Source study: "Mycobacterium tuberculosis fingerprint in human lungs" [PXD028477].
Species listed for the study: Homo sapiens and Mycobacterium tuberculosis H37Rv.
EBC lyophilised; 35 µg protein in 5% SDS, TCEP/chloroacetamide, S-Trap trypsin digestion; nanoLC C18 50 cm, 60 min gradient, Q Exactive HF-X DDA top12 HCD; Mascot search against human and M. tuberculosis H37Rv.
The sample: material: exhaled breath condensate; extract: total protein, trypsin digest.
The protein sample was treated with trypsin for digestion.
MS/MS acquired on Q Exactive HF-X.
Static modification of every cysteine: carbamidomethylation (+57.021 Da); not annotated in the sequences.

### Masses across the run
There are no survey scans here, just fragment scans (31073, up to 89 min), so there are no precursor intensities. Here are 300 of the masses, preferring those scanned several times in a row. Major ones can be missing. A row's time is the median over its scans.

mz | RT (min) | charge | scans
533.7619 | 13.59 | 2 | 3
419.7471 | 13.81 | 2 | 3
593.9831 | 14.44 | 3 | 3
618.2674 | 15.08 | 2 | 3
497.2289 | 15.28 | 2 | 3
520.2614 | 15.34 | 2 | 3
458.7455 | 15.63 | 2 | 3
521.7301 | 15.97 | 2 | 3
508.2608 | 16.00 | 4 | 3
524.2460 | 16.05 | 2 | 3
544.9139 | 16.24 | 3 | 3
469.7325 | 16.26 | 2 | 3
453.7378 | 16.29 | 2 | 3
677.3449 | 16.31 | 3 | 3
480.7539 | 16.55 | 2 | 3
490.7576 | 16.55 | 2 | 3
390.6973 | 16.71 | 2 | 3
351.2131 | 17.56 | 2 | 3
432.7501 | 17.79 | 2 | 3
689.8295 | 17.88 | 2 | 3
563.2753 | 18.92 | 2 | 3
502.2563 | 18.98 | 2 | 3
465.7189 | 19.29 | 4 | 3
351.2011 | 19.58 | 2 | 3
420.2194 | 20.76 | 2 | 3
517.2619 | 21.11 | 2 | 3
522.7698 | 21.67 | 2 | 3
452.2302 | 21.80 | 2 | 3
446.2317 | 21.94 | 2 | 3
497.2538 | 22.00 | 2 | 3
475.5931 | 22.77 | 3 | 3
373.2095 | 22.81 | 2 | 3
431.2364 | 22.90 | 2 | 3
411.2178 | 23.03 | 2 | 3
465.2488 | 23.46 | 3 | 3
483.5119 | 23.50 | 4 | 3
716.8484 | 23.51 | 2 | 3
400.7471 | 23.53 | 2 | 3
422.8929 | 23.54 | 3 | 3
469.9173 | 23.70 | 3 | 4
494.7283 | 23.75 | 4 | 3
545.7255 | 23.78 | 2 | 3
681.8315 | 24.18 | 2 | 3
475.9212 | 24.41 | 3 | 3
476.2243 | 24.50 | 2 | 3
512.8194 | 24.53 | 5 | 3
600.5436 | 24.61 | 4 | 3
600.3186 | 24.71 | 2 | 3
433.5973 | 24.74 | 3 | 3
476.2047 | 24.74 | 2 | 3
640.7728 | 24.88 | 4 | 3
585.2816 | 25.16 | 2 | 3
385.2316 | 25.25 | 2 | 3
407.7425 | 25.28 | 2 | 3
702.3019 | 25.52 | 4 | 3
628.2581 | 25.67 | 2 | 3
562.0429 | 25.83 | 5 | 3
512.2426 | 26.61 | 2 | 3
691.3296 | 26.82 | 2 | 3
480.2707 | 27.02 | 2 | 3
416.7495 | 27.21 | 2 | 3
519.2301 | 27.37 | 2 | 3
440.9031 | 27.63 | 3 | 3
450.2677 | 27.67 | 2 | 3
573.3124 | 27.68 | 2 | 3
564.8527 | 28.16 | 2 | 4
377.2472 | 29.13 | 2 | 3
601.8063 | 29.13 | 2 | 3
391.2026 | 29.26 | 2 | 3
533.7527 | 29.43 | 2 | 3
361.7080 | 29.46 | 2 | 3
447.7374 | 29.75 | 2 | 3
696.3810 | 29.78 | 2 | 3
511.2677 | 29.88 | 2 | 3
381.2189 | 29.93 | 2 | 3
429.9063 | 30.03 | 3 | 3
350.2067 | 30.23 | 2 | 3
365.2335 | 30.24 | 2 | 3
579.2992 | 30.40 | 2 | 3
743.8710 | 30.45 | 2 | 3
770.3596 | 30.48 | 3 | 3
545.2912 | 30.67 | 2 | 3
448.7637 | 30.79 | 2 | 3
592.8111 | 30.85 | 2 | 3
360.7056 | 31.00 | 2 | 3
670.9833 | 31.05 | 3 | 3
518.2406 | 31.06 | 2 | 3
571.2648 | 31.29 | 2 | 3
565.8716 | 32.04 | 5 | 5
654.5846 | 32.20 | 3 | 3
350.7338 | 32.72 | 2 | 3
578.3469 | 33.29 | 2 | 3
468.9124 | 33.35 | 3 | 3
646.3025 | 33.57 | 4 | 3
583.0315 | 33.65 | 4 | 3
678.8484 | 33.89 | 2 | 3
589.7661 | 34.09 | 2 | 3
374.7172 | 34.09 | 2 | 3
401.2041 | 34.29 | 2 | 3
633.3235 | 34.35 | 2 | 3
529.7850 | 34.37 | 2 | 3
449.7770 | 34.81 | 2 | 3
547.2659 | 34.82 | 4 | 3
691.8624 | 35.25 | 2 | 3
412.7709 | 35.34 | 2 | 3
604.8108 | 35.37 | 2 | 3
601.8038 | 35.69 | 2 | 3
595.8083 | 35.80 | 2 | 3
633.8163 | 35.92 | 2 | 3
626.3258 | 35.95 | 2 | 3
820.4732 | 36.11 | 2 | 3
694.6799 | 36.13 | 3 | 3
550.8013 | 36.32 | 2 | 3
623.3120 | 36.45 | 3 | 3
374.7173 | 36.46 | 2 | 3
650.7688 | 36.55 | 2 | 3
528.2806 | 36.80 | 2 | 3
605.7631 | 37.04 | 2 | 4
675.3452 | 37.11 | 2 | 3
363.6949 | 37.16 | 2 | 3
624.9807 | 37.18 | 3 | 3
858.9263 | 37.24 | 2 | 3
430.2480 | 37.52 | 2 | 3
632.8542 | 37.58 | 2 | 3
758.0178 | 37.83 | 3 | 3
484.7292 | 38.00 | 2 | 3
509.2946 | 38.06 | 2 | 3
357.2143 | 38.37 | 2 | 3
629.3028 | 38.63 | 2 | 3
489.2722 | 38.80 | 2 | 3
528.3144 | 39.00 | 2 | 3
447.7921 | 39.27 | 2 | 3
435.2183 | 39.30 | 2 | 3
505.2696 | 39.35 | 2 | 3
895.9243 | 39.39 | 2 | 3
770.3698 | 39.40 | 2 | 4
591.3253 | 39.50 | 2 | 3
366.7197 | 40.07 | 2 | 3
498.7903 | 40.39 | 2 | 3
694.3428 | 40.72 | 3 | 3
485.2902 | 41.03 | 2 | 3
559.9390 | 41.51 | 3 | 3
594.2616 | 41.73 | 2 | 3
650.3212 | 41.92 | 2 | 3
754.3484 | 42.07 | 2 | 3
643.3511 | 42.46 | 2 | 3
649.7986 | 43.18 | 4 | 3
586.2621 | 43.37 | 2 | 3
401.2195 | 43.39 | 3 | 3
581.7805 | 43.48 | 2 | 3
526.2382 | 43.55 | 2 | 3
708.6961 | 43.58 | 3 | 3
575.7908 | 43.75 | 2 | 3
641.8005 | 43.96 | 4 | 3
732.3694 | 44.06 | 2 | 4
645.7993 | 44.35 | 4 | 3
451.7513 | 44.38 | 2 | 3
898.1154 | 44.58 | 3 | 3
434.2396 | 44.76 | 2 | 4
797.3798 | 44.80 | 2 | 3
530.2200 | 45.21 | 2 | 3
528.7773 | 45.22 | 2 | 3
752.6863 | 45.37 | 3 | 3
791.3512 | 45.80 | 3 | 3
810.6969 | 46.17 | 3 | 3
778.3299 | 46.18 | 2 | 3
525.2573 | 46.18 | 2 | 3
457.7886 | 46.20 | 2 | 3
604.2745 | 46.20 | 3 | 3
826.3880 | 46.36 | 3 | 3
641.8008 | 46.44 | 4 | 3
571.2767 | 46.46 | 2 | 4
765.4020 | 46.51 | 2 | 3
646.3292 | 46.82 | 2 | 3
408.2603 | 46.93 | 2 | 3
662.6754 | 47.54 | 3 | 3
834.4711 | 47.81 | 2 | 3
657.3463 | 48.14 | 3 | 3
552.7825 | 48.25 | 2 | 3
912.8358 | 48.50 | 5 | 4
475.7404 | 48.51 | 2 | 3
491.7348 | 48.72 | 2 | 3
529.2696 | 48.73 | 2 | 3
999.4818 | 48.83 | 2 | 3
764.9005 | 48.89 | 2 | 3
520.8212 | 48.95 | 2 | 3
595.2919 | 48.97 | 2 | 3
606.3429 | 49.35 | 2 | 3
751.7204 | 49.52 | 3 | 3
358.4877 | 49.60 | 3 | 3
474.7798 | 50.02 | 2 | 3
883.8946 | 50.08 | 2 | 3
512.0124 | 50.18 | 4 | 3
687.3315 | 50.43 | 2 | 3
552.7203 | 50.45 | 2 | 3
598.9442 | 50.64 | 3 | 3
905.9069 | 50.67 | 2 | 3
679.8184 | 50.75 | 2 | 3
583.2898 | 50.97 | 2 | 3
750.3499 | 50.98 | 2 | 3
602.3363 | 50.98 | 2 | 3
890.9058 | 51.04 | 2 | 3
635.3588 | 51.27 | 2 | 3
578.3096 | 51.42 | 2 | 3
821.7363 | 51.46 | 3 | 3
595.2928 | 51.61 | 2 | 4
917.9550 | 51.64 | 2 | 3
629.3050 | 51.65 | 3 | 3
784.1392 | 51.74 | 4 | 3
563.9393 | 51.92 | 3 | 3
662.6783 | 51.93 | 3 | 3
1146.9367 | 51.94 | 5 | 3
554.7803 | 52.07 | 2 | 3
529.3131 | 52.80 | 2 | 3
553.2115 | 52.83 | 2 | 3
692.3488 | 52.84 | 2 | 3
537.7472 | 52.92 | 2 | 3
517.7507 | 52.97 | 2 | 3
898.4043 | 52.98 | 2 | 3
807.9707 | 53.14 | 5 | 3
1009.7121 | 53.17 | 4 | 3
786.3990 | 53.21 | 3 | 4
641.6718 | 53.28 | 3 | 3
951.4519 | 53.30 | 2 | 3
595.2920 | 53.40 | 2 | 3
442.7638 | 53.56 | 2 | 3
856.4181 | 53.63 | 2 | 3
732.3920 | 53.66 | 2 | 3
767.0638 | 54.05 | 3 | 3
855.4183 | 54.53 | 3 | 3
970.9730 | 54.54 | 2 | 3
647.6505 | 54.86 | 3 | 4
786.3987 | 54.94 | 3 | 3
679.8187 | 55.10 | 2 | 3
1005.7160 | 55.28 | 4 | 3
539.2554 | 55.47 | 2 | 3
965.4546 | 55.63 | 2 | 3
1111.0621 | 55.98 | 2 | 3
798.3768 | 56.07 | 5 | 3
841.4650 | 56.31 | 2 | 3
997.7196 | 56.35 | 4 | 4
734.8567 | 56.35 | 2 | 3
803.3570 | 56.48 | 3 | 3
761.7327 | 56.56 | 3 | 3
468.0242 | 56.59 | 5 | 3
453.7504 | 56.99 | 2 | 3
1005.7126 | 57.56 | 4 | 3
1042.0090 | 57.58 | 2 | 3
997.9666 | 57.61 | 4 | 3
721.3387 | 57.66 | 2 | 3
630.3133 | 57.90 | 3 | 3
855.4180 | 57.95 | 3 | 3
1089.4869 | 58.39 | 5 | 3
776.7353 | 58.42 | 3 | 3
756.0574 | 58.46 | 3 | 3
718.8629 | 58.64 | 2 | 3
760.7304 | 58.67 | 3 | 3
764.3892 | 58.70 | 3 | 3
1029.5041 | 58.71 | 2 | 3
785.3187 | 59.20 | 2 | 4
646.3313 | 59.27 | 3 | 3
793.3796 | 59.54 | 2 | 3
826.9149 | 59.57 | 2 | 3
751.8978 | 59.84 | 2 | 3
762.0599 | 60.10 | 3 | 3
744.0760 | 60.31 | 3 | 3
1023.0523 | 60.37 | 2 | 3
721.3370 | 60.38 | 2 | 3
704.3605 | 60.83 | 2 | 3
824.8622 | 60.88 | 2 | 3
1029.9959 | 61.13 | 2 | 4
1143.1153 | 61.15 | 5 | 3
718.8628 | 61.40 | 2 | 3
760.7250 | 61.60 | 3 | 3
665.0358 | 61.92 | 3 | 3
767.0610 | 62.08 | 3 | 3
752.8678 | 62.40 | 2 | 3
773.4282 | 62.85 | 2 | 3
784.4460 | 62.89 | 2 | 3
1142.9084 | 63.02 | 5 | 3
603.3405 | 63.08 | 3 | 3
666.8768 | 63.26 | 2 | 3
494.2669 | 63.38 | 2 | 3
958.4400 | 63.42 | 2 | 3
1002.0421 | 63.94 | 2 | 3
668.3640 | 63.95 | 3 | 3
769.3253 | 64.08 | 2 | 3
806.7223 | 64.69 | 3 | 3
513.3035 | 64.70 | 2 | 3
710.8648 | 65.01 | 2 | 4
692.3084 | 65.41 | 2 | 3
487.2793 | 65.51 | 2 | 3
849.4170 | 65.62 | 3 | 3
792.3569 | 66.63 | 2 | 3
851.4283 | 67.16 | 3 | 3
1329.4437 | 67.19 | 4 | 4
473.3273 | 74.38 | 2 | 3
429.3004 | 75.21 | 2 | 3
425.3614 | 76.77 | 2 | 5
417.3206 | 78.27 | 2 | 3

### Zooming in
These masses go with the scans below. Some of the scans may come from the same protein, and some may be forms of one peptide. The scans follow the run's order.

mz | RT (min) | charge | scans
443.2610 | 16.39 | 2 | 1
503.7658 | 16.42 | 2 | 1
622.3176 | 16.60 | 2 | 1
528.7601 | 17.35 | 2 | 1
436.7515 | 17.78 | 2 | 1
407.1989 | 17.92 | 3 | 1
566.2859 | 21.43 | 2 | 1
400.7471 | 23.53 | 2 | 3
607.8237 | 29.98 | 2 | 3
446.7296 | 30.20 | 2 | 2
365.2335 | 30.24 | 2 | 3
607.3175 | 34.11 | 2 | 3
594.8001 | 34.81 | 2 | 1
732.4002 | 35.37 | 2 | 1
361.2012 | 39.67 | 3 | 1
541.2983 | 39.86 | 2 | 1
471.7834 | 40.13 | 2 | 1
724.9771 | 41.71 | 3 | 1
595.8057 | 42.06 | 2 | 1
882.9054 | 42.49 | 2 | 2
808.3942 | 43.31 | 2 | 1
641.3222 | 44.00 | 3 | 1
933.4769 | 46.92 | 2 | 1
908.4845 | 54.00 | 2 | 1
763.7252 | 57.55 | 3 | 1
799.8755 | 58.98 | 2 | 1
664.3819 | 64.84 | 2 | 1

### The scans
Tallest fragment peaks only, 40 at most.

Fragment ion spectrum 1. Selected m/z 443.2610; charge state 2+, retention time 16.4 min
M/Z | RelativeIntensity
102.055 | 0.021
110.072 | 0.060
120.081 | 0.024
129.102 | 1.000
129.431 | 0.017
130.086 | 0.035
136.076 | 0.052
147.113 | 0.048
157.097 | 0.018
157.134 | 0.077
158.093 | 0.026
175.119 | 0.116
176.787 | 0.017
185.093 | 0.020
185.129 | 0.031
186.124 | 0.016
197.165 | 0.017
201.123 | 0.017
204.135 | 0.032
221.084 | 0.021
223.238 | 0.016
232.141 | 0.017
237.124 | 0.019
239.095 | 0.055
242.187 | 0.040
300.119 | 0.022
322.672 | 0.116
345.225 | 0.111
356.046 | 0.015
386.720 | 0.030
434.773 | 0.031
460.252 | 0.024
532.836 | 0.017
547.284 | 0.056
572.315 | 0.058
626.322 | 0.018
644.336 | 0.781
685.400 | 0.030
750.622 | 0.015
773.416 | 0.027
Best hit: IKPSDLGR, 99%
Fragment annotation: 175.119: y1 | 232.141: y2 | 345.225: y3 | 460.252: y4 | 547.284: y5 | 644.336: y6 | 322.672: y6++ | 386.720: y7++ | 242.187: b2 | 158.093: y1-NH3 | 626.322: y6-H2O | 157.097: int PS-CO | 185.093: int PS | 300.119: int PSD

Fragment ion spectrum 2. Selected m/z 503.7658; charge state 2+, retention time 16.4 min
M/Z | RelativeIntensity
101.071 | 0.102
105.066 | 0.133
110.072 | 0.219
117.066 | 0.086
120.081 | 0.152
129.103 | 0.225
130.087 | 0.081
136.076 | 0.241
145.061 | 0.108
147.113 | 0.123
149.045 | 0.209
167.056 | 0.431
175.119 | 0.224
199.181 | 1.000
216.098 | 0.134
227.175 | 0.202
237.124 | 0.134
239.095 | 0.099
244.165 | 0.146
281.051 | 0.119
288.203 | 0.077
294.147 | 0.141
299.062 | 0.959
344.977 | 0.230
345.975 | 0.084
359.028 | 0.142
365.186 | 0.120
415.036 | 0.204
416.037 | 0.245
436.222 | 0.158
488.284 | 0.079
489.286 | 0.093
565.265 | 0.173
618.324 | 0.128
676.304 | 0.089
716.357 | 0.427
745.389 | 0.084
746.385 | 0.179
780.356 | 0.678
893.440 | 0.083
Best hit: LLSQEAAM(ox)K, 99%
Fragment annotation: 147.113: y1 | 294.147: y2 | 365.186: y3 | 436.222: y4 | 565.265: y5 | 780.356: y7 | 893.440: y8 | 227.175: b2 | 129.103: y1-H2O | 130.087: y1-NH3 | 676.304: y6-NH3 | 716.357: y7-CH4SO | 199.181: a2 | 101.071: imm Q

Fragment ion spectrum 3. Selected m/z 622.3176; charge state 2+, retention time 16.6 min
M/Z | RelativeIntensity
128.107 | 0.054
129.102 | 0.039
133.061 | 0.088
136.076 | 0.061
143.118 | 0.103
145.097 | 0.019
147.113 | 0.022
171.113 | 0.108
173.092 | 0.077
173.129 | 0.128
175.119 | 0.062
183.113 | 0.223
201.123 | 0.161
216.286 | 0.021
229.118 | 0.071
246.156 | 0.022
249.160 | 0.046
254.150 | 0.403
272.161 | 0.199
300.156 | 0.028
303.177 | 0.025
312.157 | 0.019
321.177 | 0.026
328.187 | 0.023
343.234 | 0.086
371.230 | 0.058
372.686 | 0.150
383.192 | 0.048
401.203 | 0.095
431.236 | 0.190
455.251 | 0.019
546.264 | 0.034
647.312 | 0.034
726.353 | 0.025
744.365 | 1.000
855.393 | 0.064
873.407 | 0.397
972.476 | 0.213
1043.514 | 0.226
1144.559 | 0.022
Best hit: VTAVEPTDQGAR, 99%
Fragment annotation: 175.119: y1 | 246.156: y2 | 303.177: y3 | 431.236: y4 | 546.264: y5 | 647.312: y6 | 744.365: y7 | 372.686: y7++ | 873.407: y8 | 972.476: y9 | 1043.514: y10 | 1144.559: y11 | 201.123: b2 | 272.161: b3 | 371.230: b4 | 726.353: y7-H2O | 855.393: y8-H2O | 183.113: b2-H2O | 254.150: b3-H2O | 173.129: a2 | 343.234: a4 | 143.118: int AV-CO | 145.097: int TA-CO | 171.113: int AV | 173.092: int TA | 229.118: int VE | 300.156: int AVE | 401.203: int TAVE

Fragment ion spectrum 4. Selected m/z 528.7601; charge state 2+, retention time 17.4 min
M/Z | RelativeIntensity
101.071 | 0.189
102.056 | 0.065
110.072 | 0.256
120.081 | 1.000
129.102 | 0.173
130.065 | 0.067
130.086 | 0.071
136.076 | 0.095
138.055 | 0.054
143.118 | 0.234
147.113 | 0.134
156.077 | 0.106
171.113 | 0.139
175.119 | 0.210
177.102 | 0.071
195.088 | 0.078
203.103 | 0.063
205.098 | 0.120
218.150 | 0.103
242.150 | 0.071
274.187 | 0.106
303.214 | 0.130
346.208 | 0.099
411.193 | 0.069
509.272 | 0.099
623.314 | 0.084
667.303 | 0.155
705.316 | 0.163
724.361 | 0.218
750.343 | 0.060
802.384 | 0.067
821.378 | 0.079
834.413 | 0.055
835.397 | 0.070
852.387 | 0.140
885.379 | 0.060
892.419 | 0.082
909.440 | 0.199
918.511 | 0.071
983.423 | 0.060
Best hit: FGQTNYGAAK, 99%
Fragment annotation: 147.113: y1 | 218.150: y2 | 346.208: y4 | 509.272: y5 | 623.314: y6 | 724.361: y7 | 909.440: y9 | 205.098: b2 | 129.102: y1-H2O | 130.086: y1-NH3 | 834.413: y8-H2O | 835.397: y8-NH3 | 892.419: y9-NH3 | 177.102: a2 | 101.071: imm Q | 120.081: imm F | 136.076: imm Y

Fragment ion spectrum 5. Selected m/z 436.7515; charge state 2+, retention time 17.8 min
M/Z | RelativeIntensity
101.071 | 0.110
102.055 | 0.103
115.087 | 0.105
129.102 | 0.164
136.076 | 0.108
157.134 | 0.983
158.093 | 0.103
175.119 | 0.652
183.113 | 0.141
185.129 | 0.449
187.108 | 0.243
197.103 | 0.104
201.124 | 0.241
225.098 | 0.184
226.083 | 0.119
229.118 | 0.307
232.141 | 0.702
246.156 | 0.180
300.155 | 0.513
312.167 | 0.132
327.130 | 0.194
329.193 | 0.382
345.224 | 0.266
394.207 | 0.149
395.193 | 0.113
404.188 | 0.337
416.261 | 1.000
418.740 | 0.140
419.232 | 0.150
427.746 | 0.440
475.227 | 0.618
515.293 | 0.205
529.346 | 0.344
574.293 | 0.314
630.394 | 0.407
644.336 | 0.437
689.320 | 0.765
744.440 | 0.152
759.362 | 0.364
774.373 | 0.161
Best hit: QNTLAVAR, 99%
Fragment annotation: 175.119: y1 | 246.156: y2 | 345.224: y3 | 416.261: y4 | 529.346: y5 | 630.394: y6 | 744.440: y7 | 158.093: y1-NH3 | 225.098: b2-H2O | 226.083: b2-NH3 | 327.130: b3-NH3 | 101.071: a1 | 427.746: precursor-H2O++

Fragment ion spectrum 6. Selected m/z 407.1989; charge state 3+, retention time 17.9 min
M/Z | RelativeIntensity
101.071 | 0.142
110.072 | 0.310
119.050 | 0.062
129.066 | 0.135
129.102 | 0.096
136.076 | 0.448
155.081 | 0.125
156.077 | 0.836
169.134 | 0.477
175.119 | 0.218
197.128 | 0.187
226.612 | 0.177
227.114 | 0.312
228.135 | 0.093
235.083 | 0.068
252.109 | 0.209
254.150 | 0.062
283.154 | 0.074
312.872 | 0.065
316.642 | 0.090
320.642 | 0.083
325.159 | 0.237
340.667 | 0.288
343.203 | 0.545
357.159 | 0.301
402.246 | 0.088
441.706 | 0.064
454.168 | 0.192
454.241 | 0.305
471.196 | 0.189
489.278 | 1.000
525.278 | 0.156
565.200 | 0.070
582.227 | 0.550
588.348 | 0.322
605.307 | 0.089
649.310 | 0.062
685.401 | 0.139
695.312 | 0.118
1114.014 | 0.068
Best hit: NHSDQLAGGLAH, 99%
Fragment annotation: 156.077: y1 | 227.114: y2 | 454.241: y5 | 525.278: y6 | 252.109: b2 | 454.168: b4 | 582.227: b5 | 695.312: b6 | 235.083: b2-NH3 | 565.200: b5-NH3 | 228.135: int GGL | 101.071: imm Q | 110.072: imm H

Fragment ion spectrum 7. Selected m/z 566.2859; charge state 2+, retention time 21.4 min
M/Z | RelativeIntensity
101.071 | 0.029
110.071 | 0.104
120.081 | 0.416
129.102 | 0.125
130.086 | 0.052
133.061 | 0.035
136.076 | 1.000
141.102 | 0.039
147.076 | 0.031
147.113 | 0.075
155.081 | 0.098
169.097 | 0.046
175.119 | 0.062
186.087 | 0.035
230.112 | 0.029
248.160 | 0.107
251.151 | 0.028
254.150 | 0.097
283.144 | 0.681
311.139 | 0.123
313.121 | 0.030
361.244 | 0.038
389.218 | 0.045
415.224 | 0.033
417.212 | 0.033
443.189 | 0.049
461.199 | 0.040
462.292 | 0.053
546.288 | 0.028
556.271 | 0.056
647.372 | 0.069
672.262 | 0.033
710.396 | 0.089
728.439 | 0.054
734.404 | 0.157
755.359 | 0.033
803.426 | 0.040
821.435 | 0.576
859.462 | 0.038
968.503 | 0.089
Best hit: YFSSGQTITK, 99%
Fragment annotation: 147.113: y1 | 248.160: y2 | 361.244: y3 | 462.292: y4 | 647.372: y6 | 734.404: y7 | 821.435: y8 | 968.503: y9 | 311.139: b2 | 129.102: y1-H2O | 130.086: y1-NH3 | 803.426: y8-H2O | 283.144: a2 | 186.087: int GQ | 230.112: int QT | 101.071: imm Q | 120.081: imm F | 136.076: imm Y

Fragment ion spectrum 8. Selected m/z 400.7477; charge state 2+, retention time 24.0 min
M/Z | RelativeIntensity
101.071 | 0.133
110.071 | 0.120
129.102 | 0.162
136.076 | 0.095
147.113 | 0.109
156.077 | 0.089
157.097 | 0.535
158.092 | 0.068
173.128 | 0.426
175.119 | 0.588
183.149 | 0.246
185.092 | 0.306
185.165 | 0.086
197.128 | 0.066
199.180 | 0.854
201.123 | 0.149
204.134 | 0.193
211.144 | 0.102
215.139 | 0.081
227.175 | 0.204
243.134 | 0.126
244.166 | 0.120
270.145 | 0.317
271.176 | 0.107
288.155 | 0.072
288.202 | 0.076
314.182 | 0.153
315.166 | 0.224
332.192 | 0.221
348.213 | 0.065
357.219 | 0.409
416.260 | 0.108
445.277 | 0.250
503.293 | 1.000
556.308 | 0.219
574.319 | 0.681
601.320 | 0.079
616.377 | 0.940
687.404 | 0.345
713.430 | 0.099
Best hit: LLEIQGK, 50% / LIEIQGK, 50%
Fragment annotation, taking the likeliest candidate: 147.113: y1 | 204.134: y2 | 332.192: y3 | 445.277: y4 | 574.319: y5 | 687.404: y6 | 227.175: b2 | 129.102: y1-H2O | 314.182: y3-H2O | 315.166: y3-NH3 | 556.308: y5-H2O | 199.180: a2 | 101.071: imm Q
Likely co-fragmented peptide: SPLSQLR (2+), giving 175.119: y1 | 185.092: b2 | 288.202: y2 | 416.260: y3 | 503.293: y4 | 616.377: y5 | 713.430: y6

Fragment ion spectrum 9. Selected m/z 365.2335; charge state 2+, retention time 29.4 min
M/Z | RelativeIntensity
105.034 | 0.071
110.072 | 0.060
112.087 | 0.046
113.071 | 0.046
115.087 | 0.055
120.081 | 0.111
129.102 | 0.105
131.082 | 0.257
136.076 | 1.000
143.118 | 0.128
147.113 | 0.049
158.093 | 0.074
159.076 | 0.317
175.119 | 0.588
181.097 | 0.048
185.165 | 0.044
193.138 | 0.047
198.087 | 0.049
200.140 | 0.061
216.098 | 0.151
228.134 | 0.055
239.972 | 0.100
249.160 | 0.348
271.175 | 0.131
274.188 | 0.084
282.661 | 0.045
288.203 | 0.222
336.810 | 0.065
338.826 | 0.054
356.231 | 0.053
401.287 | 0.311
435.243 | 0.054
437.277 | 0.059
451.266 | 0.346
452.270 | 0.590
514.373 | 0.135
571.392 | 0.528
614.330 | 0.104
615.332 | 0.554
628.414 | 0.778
Best hit: TGGLLLR, 50% / TGGILLR, 50%
Fragment annotation, taking the likeliest candidate: 175.119: y1 | 288.203: y2 | 401.287: y3 | 514.373: y4 | 571.392: y5 | 628.414: y6 | 159.076: b2 | 216.098: b3 | 158.093: y1-NH3 | 271.175: y2-NH3 | 198.087: b3-H2O | 131.082: a2 | 356.231: precursor-H2O++ | 228.134: int GGL | 112.087: imm R-NH3

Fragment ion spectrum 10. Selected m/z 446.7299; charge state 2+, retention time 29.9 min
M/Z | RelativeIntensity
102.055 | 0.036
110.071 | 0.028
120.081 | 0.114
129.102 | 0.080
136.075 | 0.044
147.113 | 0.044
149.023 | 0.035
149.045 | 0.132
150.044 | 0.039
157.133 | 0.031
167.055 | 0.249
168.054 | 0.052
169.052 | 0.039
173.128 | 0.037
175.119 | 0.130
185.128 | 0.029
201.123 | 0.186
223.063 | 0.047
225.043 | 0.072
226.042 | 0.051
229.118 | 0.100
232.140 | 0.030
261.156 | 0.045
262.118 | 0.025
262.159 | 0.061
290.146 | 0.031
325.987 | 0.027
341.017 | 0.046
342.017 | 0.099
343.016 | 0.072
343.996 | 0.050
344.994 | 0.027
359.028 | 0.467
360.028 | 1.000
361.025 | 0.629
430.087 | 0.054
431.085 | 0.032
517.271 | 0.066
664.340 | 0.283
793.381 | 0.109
Best hit: VEFNIDR, 98%
Fragment annotation: 175.119: y1 | 290.146: y2 | 517.271: y4 | 664.340: y5 | 793.381: y6 | 229.118: b2 | 201.123: a2 | 102.055: imm E | 120.081: imm F

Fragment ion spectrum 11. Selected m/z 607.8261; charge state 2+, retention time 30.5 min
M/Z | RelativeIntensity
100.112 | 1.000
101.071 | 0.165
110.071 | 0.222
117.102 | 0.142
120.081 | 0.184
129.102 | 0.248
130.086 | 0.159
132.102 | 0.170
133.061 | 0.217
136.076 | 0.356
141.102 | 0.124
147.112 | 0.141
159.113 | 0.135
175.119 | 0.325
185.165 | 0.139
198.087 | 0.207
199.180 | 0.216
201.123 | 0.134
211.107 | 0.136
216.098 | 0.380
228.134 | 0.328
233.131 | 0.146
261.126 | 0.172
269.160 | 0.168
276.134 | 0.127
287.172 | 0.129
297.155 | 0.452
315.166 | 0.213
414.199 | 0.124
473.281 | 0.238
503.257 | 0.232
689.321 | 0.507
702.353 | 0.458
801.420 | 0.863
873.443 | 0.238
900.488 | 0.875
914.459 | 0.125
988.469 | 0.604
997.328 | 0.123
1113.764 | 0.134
Best hit: GASVVVNDLGGAR, 99%
Fragment annotation: 175.119: y1 | 473.281: y5 | 702.353: y7 | 801.420: y8 | 900.488: y9 | 216.098: b3 | 315.166: b4 | 198.087: b3-H2O | 297.155: b4-H2O | 101.071: a2 | 287.172: a4 | 228.134: int LGG

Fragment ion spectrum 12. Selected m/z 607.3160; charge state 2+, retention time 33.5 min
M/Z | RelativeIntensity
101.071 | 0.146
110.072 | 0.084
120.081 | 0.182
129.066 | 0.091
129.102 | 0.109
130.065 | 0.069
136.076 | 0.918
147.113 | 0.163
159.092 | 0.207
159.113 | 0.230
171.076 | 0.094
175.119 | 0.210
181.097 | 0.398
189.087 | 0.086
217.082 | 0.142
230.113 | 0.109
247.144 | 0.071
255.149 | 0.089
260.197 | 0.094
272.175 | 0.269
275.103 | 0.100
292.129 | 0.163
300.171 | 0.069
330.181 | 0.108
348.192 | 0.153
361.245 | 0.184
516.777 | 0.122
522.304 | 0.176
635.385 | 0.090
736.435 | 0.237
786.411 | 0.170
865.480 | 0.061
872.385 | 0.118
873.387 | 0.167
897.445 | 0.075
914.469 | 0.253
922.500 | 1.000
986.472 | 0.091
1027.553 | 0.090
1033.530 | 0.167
Best hit: YQGETIYLAR, 99%
Fragment annotation: 175.119: y1 | 522.304: y4 | 635.385: y5 | 736.435: y6 | 865.480: y7 | 922.500: y8 | 292.129: b2 | 1033.530: y9-NH3 | 516.777: y9-H2O++ | 275.103: b2-NH3 | 348.192: int YLA | 101.071: imm Q | 136.076: imm Y

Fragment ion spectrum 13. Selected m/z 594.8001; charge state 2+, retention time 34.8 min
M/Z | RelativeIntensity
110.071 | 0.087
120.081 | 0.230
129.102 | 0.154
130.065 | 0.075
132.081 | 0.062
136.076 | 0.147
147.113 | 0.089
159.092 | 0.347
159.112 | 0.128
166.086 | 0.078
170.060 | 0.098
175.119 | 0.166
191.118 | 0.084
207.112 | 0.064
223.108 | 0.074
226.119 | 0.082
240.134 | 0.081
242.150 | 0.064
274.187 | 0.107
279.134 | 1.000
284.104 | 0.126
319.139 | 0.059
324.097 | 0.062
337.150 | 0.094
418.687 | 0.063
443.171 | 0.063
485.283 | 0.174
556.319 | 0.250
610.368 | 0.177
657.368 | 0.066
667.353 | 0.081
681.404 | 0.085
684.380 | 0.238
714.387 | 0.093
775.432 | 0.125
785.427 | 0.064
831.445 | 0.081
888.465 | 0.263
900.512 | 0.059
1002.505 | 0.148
Best hit: WNGFQAGGPVR, 99%
Fragment annotation: 175.119: y1 | 274.187: y2 | 485.283: y5 | 556.319: y6 | 684.380: y7 | 831.445: y8 | 888.465: y9 | 1002.505: y10 | 667.353: y7-NH3 | 284.104: b2-NH3 | 319.139: int NGF | 120.081: imm F | 159.092: imm W

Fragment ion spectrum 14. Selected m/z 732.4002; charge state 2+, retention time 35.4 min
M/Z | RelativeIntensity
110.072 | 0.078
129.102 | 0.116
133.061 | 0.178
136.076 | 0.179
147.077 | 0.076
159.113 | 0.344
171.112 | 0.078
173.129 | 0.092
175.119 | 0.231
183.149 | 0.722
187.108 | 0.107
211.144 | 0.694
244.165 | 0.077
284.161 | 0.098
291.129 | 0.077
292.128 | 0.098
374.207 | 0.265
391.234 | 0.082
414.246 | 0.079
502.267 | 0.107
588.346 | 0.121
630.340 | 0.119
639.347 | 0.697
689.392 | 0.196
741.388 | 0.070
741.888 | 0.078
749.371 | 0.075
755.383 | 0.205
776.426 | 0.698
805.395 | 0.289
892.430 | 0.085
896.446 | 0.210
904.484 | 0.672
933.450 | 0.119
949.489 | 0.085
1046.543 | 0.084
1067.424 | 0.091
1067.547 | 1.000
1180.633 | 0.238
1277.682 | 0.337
Best hit: SVPLYQSTTAQIR, 99%
Fragment annotation: 175.119: y1 | 588.346: y5 | 689.392: y6 | 776.426: y7 | 904.484: y8 | 1067.547: y9 | 1180.633: y10 | 1277.682: y11 | 639.347: y11++ | 187.108: b2 | 284.161: b3 | 630.340: y11-H2O++ | 159.113: a2 | 183.149: int PL-CO | 211.144: int PL | 292.128: int YQ | 374.207: int PLY | 502.267: int PLYQ | 136.076: imm Y

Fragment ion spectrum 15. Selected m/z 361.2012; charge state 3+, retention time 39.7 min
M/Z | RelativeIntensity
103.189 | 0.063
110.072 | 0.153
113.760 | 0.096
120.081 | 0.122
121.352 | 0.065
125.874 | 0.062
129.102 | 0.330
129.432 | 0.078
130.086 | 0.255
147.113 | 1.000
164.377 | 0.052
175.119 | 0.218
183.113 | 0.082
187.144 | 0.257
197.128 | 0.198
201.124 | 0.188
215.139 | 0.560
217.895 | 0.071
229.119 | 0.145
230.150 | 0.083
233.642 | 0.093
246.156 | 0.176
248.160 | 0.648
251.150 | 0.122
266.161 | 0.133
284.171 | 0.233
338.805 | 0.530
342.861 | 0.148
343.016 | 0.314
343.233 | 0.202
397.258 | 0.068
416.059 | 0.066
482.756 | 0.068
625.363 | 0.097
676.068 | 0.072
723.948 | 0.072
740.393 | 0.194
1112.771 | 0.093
Best hit: VELDDLLHK, 99%
Fragment annotation: 147.113: y1 | 284.171: y2 | 397.258: y3 | 625.363: y5 | 740.393: y6 | 229.119: b2 | 129.102: y1-H2O | 130.086: y1-NH3 | 266.161: y2-H2O | 482.756: y8-H2O++ | 201.124: a2 | 110.072: imm H

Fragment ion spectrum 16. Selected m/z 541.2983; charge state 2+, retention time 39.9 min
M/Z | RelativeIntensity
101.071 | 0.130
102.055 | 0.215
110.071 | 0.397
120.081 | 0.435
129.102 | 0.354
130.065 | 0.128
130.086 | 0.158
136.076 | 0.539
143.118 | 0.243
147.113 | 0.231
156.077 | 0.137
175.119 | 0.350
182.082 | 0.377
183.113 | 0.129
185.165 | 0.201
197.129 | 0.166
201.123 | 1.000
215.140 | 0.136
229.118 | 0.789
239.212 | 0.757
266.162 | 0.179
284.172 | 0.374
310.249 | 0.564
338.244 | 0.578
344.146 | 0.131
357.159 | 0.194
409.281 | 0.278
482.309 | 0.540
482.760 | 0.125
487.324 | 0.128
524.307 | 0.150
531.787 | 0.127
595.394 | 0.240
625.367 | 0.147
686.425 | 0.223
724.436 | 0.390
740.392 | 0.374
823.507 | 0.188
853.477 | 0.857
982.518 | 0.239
Same neutral mass as scan 15, at another charge and at about the same time. Shared peaks include that scan's b2, y1, y2, y5 and y6.
Best hit: VELDDLLHK, 99%
Fragment annotation: 147.113: y1 | 284.172: y2 | 625.367: y5 | 740.392: y6 | 853.477: y7 | 982.518: y8 | 229.118: b2 | 129.102: y1-H2O | 130.086: y1-NH3 | 266.162: y2-H2O | 482.760: y8-H2O++ | 201.123: a2 | 344.146: int LDD | 102.055: imm E | 110.071: imm H

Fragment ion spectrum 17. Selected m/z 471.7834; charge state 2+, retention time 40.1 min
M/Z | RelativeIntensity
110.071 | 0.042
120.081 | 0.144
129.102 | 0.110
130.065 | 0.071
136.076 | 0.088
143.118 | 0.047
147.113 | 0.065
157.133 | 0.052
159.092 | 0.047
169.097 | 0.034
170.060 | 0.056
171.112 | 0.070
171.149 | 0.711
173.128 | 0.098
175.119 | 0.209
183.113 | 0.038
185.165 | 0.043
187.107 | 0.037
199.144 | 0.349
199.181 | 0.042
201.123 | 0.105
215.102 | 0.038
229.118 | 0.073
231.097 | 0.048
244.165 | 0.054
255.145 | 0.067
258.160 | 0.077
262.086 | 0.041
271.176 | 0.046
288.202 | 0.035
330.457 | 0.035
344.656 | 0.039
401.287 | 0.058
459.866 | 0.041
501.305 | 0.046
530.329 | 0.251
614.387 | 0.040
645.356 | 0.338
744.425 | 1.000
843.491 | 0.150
Best hit: VVVDELIR, 99%
Fragment annotation: 175.119: y1 | 288.202: y2 | 401.287: y3 | 530.329: y4 | 645.356: y5 | 744.425: y6 | 843.491: y7 | 199.144: b2 | 271.176: y2-NH3 | 171.149: a2 | 187.107: int VD-CO | 215.102: int VD

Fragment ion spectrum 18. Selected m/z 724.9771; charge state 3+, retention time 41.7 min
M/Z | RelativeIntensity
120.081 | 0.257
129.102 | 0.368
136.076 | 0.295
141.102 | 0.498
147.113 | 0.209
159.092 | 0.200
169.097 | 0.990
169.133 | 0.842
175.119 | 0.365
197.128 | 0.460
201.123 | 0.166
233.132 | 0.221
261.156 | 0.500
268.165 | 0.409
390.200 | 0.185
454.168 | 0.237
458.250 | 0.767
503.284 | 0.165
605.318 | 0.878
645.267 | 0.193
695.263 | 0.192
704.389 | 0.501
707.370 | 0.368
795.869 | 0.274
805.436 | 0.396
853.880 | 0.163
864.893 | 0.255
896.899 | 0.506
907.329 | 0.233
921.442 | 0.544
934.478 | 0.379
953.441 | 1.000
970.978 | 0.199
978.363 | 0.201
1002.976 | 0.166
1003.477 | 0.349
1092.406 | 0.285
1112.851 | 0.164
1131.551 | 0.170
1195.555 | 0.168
Best hit: MRPEDM(diox)DAGGM(ox)ETVFPWR, 60% / M(diox)RPEDMDAGGM(ox)ETVFPWR, 25%
Fragment annotation, taking the likeliest candidate: 175.119: y1 | 458.250: y3 | 605.318: y4 | 704.389: y5 | 805.436: y6 | 934.478: y7 | 1195.555: y10 | 907.329: b7 | 454.168: b7++ | 978.363: b8 | 1092.406: b10 | 1131.551: y10-CH4SO | 120.081: imm F | 159.092: imm W

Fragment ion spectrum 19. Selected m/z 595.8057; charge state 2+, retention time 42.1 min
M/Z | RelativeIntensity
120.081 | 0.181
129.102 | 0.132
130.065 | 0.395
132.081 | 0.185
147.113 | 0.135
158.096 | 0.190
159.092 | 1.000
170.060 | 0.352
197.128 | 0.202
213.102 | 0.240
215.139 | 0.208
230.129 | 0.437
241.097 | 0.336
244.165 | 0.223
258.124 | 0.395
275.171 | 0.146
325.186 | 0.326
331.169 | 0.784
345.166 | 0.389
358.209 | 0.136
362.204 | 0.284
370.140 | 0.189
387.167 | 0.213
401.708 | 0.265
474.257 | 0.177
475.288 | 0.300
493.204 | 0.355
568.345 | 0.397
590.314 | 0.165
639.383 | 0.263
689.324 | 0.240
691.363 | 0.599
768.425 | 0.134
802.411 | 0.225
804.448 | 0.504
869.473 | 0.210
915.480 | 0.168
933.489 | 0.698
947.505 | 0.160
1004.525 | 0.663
Best hit: WAEITDLSGAK, 99%
Fragment annotation: 147.113: y1 | 275.171: y3 | 362.204: y4 | 475.288: y5 | 590.314: y6 | 691.363: y7 | 804.448: y8 | 933.489: y9 | 1004.525: y10 | 258.124: b2 | 387.167: b3 | 129.102: y1-H2O | 915.480: y9-H2O | 230.129: a2 | 197.128: int IT-H2O | 215.139: int IT | 159.092: imm W

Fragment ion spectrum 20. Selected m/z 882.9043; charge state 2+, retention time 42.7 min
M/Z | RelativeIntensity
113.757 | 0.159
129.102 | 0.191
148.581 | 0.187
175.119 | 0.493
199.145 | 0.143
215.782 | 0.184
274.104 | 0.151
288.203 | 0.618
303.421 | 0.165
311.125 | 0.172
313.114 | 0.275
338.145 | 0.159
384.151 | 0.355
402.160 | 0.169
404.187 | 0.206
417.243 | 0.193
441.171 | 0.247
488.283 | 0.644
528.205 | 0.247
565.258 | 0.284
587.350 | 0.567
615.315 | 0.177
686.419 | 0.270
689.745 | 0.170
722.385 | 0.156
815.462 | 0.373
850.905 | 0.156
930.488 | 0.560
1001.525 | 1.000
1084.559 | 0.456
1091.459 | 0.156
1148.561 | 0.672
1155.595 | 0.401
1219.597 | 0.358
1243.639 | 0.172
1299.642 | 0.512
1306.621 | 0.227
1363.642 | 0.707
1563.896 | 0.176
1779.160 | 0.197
Best hit: DGTGAGSAM(ox)ADEVVAEIR, 99%
Fragment annotation: 175.119: y1 | 288.203: y2 | 417.243: y3 | 488.283: y4 | 587.350: y5 | 686.419: y6 | 815.462: y7 | 930.488: y8 | 1001.525: y9 | 1148.561: y10 | 1219.597: y11 | 1306.621: y12 | 1363.642: y13 | 274.104: b3 | 402.160: b5 | 1084.559: y10-CH4SO | 1155.595: y11-CH4SO | 313.114: b4-H2O | 384.151: b5-H2O | 441.171: b6-H2O | 528.205: b7-H2O | 850.905: precursor-CH4SO++ | 199.145: int VV

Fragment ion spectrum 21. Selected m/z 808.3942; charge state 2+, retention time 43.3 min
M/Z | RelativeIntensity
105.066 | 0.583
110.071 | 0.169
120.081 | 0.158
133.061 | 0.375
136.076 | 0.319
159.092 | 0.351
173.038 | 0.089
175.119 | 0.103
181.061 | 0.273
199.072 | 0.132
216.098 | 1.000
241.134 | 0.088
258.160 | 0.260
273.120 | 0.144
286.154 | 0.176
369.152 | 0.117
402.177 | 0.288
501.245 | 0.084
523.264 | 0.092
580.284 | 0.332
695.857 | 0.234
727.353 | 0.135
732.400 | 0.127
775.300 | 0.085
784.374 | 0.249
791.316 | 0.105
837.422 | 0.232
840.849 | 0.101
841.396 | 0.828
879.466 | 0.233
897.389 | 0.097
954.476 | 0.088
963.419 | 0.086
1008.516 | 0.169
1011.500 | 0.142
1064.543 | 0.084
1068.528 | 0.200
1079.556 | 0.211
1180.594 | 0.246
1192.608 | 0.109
Best hit: TNGYTAEFSNVSGLR, 90%
Fragment annotation: 175.119: y1 | 732.400: y7 | 879.466: y8 | 1008.516: y9 | 1079.556: y10 | 1180.594: y11 | 216.098: b2 | 273.120: b3 | 199.072: b2-NH3 | 120.081: imm F | 136.076: imm Y

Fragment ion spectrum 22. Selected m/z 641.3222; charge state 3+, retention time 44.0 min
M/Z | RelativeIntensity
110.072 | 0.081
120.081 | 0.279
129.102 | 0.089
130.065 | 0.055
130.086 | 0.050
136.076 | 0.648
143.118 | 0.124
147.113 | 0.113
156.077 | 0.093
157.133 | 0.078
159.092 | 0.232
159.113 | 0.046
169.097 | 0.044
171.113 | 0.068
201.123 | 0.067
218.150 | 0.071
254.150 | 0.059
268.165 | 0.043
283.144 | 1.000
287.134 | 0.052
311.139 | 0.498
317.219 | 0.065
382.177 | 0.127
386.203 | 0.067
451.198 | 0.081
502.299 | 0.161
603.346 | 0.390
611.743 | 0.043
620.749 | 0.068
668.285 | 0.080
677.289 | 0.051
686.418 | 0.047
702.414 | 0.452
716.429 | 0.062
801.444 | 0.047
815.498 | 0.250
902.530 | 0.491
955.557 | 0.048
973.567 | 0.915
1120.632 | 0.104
Best hit: AVANYDSVATEDGAANIIK, 60%
Fragment annotation: 147.113: y1 | 686.418: y7 | 801.444: y8 | 171.113: b2 | 129.102: y1-H2O | 130.086: y1-NH3 | 143.118: a2 | 136.076: imm Y

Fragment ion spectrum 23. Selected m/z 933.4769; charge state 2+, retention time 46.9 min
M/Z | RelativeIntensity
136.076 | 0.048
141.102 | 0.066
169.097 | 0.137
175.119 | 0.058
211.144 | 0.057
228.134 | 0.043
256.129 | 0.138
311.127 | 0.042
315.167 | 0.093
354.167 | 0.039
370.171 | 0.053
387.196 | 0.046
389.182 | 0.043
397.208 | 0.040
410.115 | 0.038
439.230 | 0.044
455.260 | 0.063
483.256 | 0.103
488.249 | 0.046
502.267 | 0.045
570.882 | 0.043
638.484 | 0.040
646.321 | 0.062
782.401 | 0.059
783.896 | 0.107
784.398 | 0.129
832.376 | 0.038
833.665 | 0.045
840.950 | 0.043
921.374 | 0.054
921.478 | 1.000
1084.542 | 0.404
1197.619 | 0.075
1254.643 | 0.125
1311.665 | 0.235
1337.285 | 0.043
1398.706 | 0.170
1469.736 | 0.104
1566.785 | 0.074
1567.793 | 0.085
Best hit: ADLPASGGLYPTANVTYR, 99%
Fragment annotation: 175.119: y1 | 439.230: y3 | 921.478: y8 | 1084.542: y9 | 1197.619: y10 | 1254.643: y11 | 1311.665: y12 | 1398.706: y13 | 1469.736: y14 | 1566.785: y15 | 783.896: y15++ | 397.208: b4 | 782.401: b9 | 141.102: int PA-CO | 169.097: int PA | 211.144: int LP | 228.134: int GGL | 256.129: int PAS | 315.167: int NVT | 370.171: int PASGG | 483.256: int PTANV | 136.076: imm Y | 784.398: y15++ isotope | 1567.793: y15 isotope

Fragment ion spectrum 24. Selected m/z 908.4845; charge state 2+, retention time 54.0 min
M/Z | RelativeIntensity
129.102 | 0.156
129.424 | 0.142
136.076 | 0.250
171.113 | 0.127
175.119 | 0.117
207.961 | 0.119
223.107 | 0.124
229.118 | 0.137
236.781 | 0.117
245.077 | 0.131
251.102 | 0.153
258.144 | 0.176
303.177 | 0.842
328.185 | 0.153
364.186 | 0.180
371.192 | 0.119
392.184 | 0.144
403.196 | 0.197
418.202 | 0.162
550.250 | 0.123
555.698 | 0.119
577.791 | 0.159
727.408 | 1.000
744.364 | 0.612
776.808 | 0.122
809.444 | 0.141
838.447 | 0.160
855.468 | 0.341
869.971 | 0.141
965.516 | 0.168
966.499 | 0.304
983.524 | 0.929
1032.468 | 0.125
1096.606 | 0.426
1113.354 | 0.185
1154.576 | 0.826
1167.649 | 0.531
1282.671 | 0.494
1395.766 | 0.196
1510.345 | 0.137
Best hit: AVSYLDAIQQPVIDQR, 99%
Fragment annotation: 175.119: y1 | 303.177: y2 | 418.202: y3 | 727.408: y6 | 855.468: y7 | 983.524: y8 | 1096.606: y9 | 1167.649: y10 | 1282.671: y11 | 1395.766: y12 | 171.113: b2 | 258.144: b3 | 838.447: y7-NH3 | 965.516: y8-H2O | 966.499: y8-NH3 | 403.196: b4-H2O | 223.107: int SY-CO | 229.118: int LD | 251.102: int SY | 328.185: int VID | 364.186: int SYL | 392.184: int YLD | 136.076: imm Y

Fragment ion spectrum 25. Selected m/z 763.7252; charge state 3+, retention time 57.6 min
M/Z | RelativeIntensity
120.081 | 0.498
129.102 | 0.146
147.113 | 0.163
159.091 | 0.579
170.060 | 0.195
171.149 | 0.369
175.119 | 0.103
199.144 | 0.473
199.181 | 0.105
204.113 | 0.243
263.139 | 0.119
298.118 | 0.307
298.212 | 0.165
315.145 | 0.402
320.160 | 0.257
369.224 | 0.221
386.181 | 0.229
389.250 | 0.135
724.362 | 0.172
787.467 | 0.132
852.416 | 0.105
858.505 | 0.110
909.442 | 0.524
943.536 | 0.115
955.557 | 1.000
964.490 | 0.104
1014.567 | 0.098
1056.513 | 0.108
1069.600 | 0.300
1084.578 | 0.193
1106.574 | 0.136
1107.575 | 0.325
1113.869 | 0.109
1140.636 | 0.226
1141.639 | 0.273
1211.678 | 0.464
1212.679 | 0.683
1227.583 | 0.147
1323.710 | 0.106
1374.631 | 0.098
Relative to scan 4, the neutral mass is about 1232.65 Da heavier. Shared peaks include scan 4's y1, y7 and y9.
Best hit: VVVATSTSGLFGNFGQTNYGAAK, 90%
Fragment annotation: 147.113: y1 | 724.362: y7 | 852.416: y8 | 909.442: y9 | 1056.513: y10 | 1227.583: y12 | 1374.631: y13 | 199.144: b2 | 298.212: b3 | 129.102: y1-H2O | 171.149: a2 | 120.081: imm F
Likely co-fragmented peptide: WQAANPAGLIDITR (2+), giving 175.119: y1 | 315.145: b2 | 386.181: b3 | 389.250: y3 | 787.467: y7 | 858.505: y8 | 955.557: y9 | 1069.600: y10 | 1140.636: y11 | 1211.678: y12

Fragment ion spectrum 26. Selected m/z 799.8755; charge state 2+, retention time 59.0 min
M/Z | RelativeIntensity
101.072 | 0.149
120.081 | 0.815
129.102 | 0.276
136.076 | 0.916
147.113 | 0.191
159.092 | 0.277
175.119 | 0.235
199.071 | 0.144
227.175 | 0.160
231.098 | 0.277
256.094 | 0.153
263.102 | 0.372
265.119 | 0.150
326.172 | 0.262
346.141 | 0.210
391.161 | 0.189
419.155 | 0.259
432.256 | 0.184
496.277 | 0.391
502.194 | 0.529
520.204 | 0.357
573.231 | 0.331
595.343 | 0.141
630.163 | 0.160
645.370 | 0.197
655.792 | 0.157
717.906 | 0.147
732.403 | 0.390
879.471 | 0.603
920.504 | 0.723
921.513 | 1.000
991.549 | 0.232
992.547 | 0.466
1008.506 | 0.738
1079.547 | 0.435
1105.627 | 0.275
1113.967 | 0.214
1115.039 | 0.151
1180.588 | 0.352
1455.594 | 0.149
Relative to scan 21, this peptide measures about 17.04 Da lighter. Shared peaks include that scan's y1, y7, y8, y9, y10 and y11.
Best hit: TN(-nh3)GYTAEFSNVSGLR, 75%
Fragment annotation: 175.119: y1 | 432.256: y4 | 645.370: y6 | 732.403: y7 | 879.471: y8 | 1008.506: y9 | 1079.547: y10 | 1180.588: y11 | 199.071: b2 | 256.094: b3 | 419.155: b4 | 520.204: b5 | 502.194: b5-H2O | 573.231: b6-H2O | 391.161: a4 | 265.119: int YT | 120.081: imm F | 136.076: imm Y

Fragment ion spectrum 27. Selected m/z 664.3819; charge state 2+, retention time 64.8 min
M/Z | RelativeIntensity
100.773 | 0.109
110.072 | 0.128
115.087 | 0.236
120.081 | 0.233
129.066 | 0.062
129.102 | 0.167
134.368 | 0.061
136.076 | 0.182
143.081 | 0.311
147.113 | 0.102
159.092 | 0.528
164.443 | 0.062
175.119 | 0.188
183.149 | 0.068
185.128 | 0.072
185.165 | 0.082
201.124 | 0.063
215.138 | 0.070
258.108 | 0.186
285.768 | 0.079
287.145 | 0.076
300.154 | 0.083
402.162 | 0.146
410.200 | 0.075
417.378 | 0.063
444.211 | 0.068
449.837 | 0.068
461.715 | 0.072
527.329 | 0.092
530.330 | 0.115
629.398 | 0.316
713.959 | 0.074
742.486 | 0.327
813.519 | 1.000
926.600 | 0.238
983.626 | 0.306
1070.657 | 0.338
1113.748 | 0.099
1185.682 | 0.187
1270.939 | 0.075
Best hit: AADSGIAIVELLR, 99%
Fragment annotation: 175.119: y1 | 530.330: y4 | 629.398: y5 | 742.486: y6 | 813.519: y7 | 926.600: y8 | 983.626: y9 | 1070.657: y10 | 1185.682: y11 | 143.081: b2 | 258.108: b3 | 402.162: b5 | 115.087: a2 | 185.128: int IA

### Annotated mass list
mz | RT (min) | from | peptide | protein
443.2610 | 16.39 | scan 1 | IKPSDLGR | qcrA
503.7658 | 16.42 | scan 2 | LLSQEAAM(ox)K | nuoN
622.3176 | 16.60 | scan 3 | VTAVEPTDQGAR | mce1F
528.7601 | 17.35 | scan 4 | FGQTNYGAAK | Rv0148
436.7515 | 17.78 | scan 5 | QNTLAVAR | nuoN
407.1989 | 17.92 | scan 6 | NHSDQLAGGLAH | mce1B
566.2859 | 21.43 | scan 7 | YFSSGQTITK | mce1F
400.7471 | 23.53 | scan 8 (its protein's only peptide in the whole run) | LLEIQGK (I or L uncertain) | Rv0476 (or a close relative) (rests on one peptide)
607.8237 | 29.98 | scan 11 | GASVVVNDLGGAR | Rv0148
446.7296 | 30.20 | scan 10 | VEFNIDR | mce1B
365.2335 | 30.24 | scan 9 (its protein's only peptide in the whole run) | TGGLLLR (I or L uncertain) | Uncharacterized protein (O33271) (rests on one peptide)
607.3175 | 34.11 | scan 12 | YQGETIYLAR | qcrA
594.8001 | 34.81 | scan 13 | WNGFQAGGPVR | mce1B
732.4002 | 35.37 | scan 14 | SVPLYQSTTAQIR | mce1B
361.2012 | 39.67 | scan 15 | VELDDLLHK | mce1B
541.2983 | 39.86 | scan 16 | VELDDLLHK | mce1B
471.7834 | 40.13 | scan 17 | VVVDELIR | menD
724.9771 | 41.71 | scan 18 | MRPEDM(diox)DAGGM(ox)ETVFPWR (site uncertain) | qcrA
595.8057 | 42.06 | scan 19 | WAEITDLSGAK | Rv0148
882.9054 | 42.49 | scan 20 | DGTGAGSAM(ox)ADEVVAEIR | Rv0148
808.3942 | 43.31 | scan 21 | TNGYTAEFSNVSGLR | mce1B
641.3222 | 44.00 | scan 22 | AVANYDSVATEDGAANIIK (uncertain) | Rv0148, if the peptide is right
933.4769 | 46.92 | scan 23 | ADLPASGGLYPTANVTYR | mce1F
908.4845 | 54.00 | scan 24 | AVSYLDAIQQPVIDQR | mce1B
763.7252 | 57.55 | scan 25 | VVVATSTSGLFGNFGQTNYGAAK | Rv0148
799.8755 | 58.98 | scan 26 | TN(-nh3)GYTAEFSNVSGLR (uncertain) | mce1B, if the peptide is right
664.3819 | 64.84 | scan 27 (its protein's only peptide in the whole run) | AADSGIAIVELLR | Rv3579c (rests on one peptide)

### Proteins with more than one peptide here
- Scans 1, 12 and 18: 3 peptides of Cytochrome bc1 complex Rieske iron-sulfur subunit (qcrA, P9WH23, Mycobacterium tuberculosis). These scans cover residues 254-263, 276-293 and 324-331 of its 429 residues.
- Scans 2 and 5: 2 peptides of NADH-quinone oxidoreductase subunit N (nuoN, P9WIW9, Mycobacterium tuberculosis). These scans cover residues 112-119 and 198-206 of its 531 residues.
- Scans 3, 7 and 23: 3 peptides of Mce-family protein Mce1F (mce1F, L0T2W6, Mycobacterium tuberculosis). These scans cover residues 44-61, 68-79 and 120-129 of its 515 residues.
- Scans 4, 11, 19, 20 and 25: 5 peptides of Putative short-chain type dehydrogenase/reductase Rv0148 (Rv0148, P96825, Mycobacterium tuberculosis). These scans cover residues 30-60, 146-168 and 270-280 of its 286 residues. Scan 22 may belong here too.
- Scans 6, 10, 13, 14, 15, 16, 21 and 24: 7 peptides of Mce-family protein Mce1B (mce1B, O07414, Mycobacterium tuberculosis). These scans cover residues 36-50, 79-98, 234-245, 267-291 and 321-331 of its 346 residues. Scan 26 may belong here too.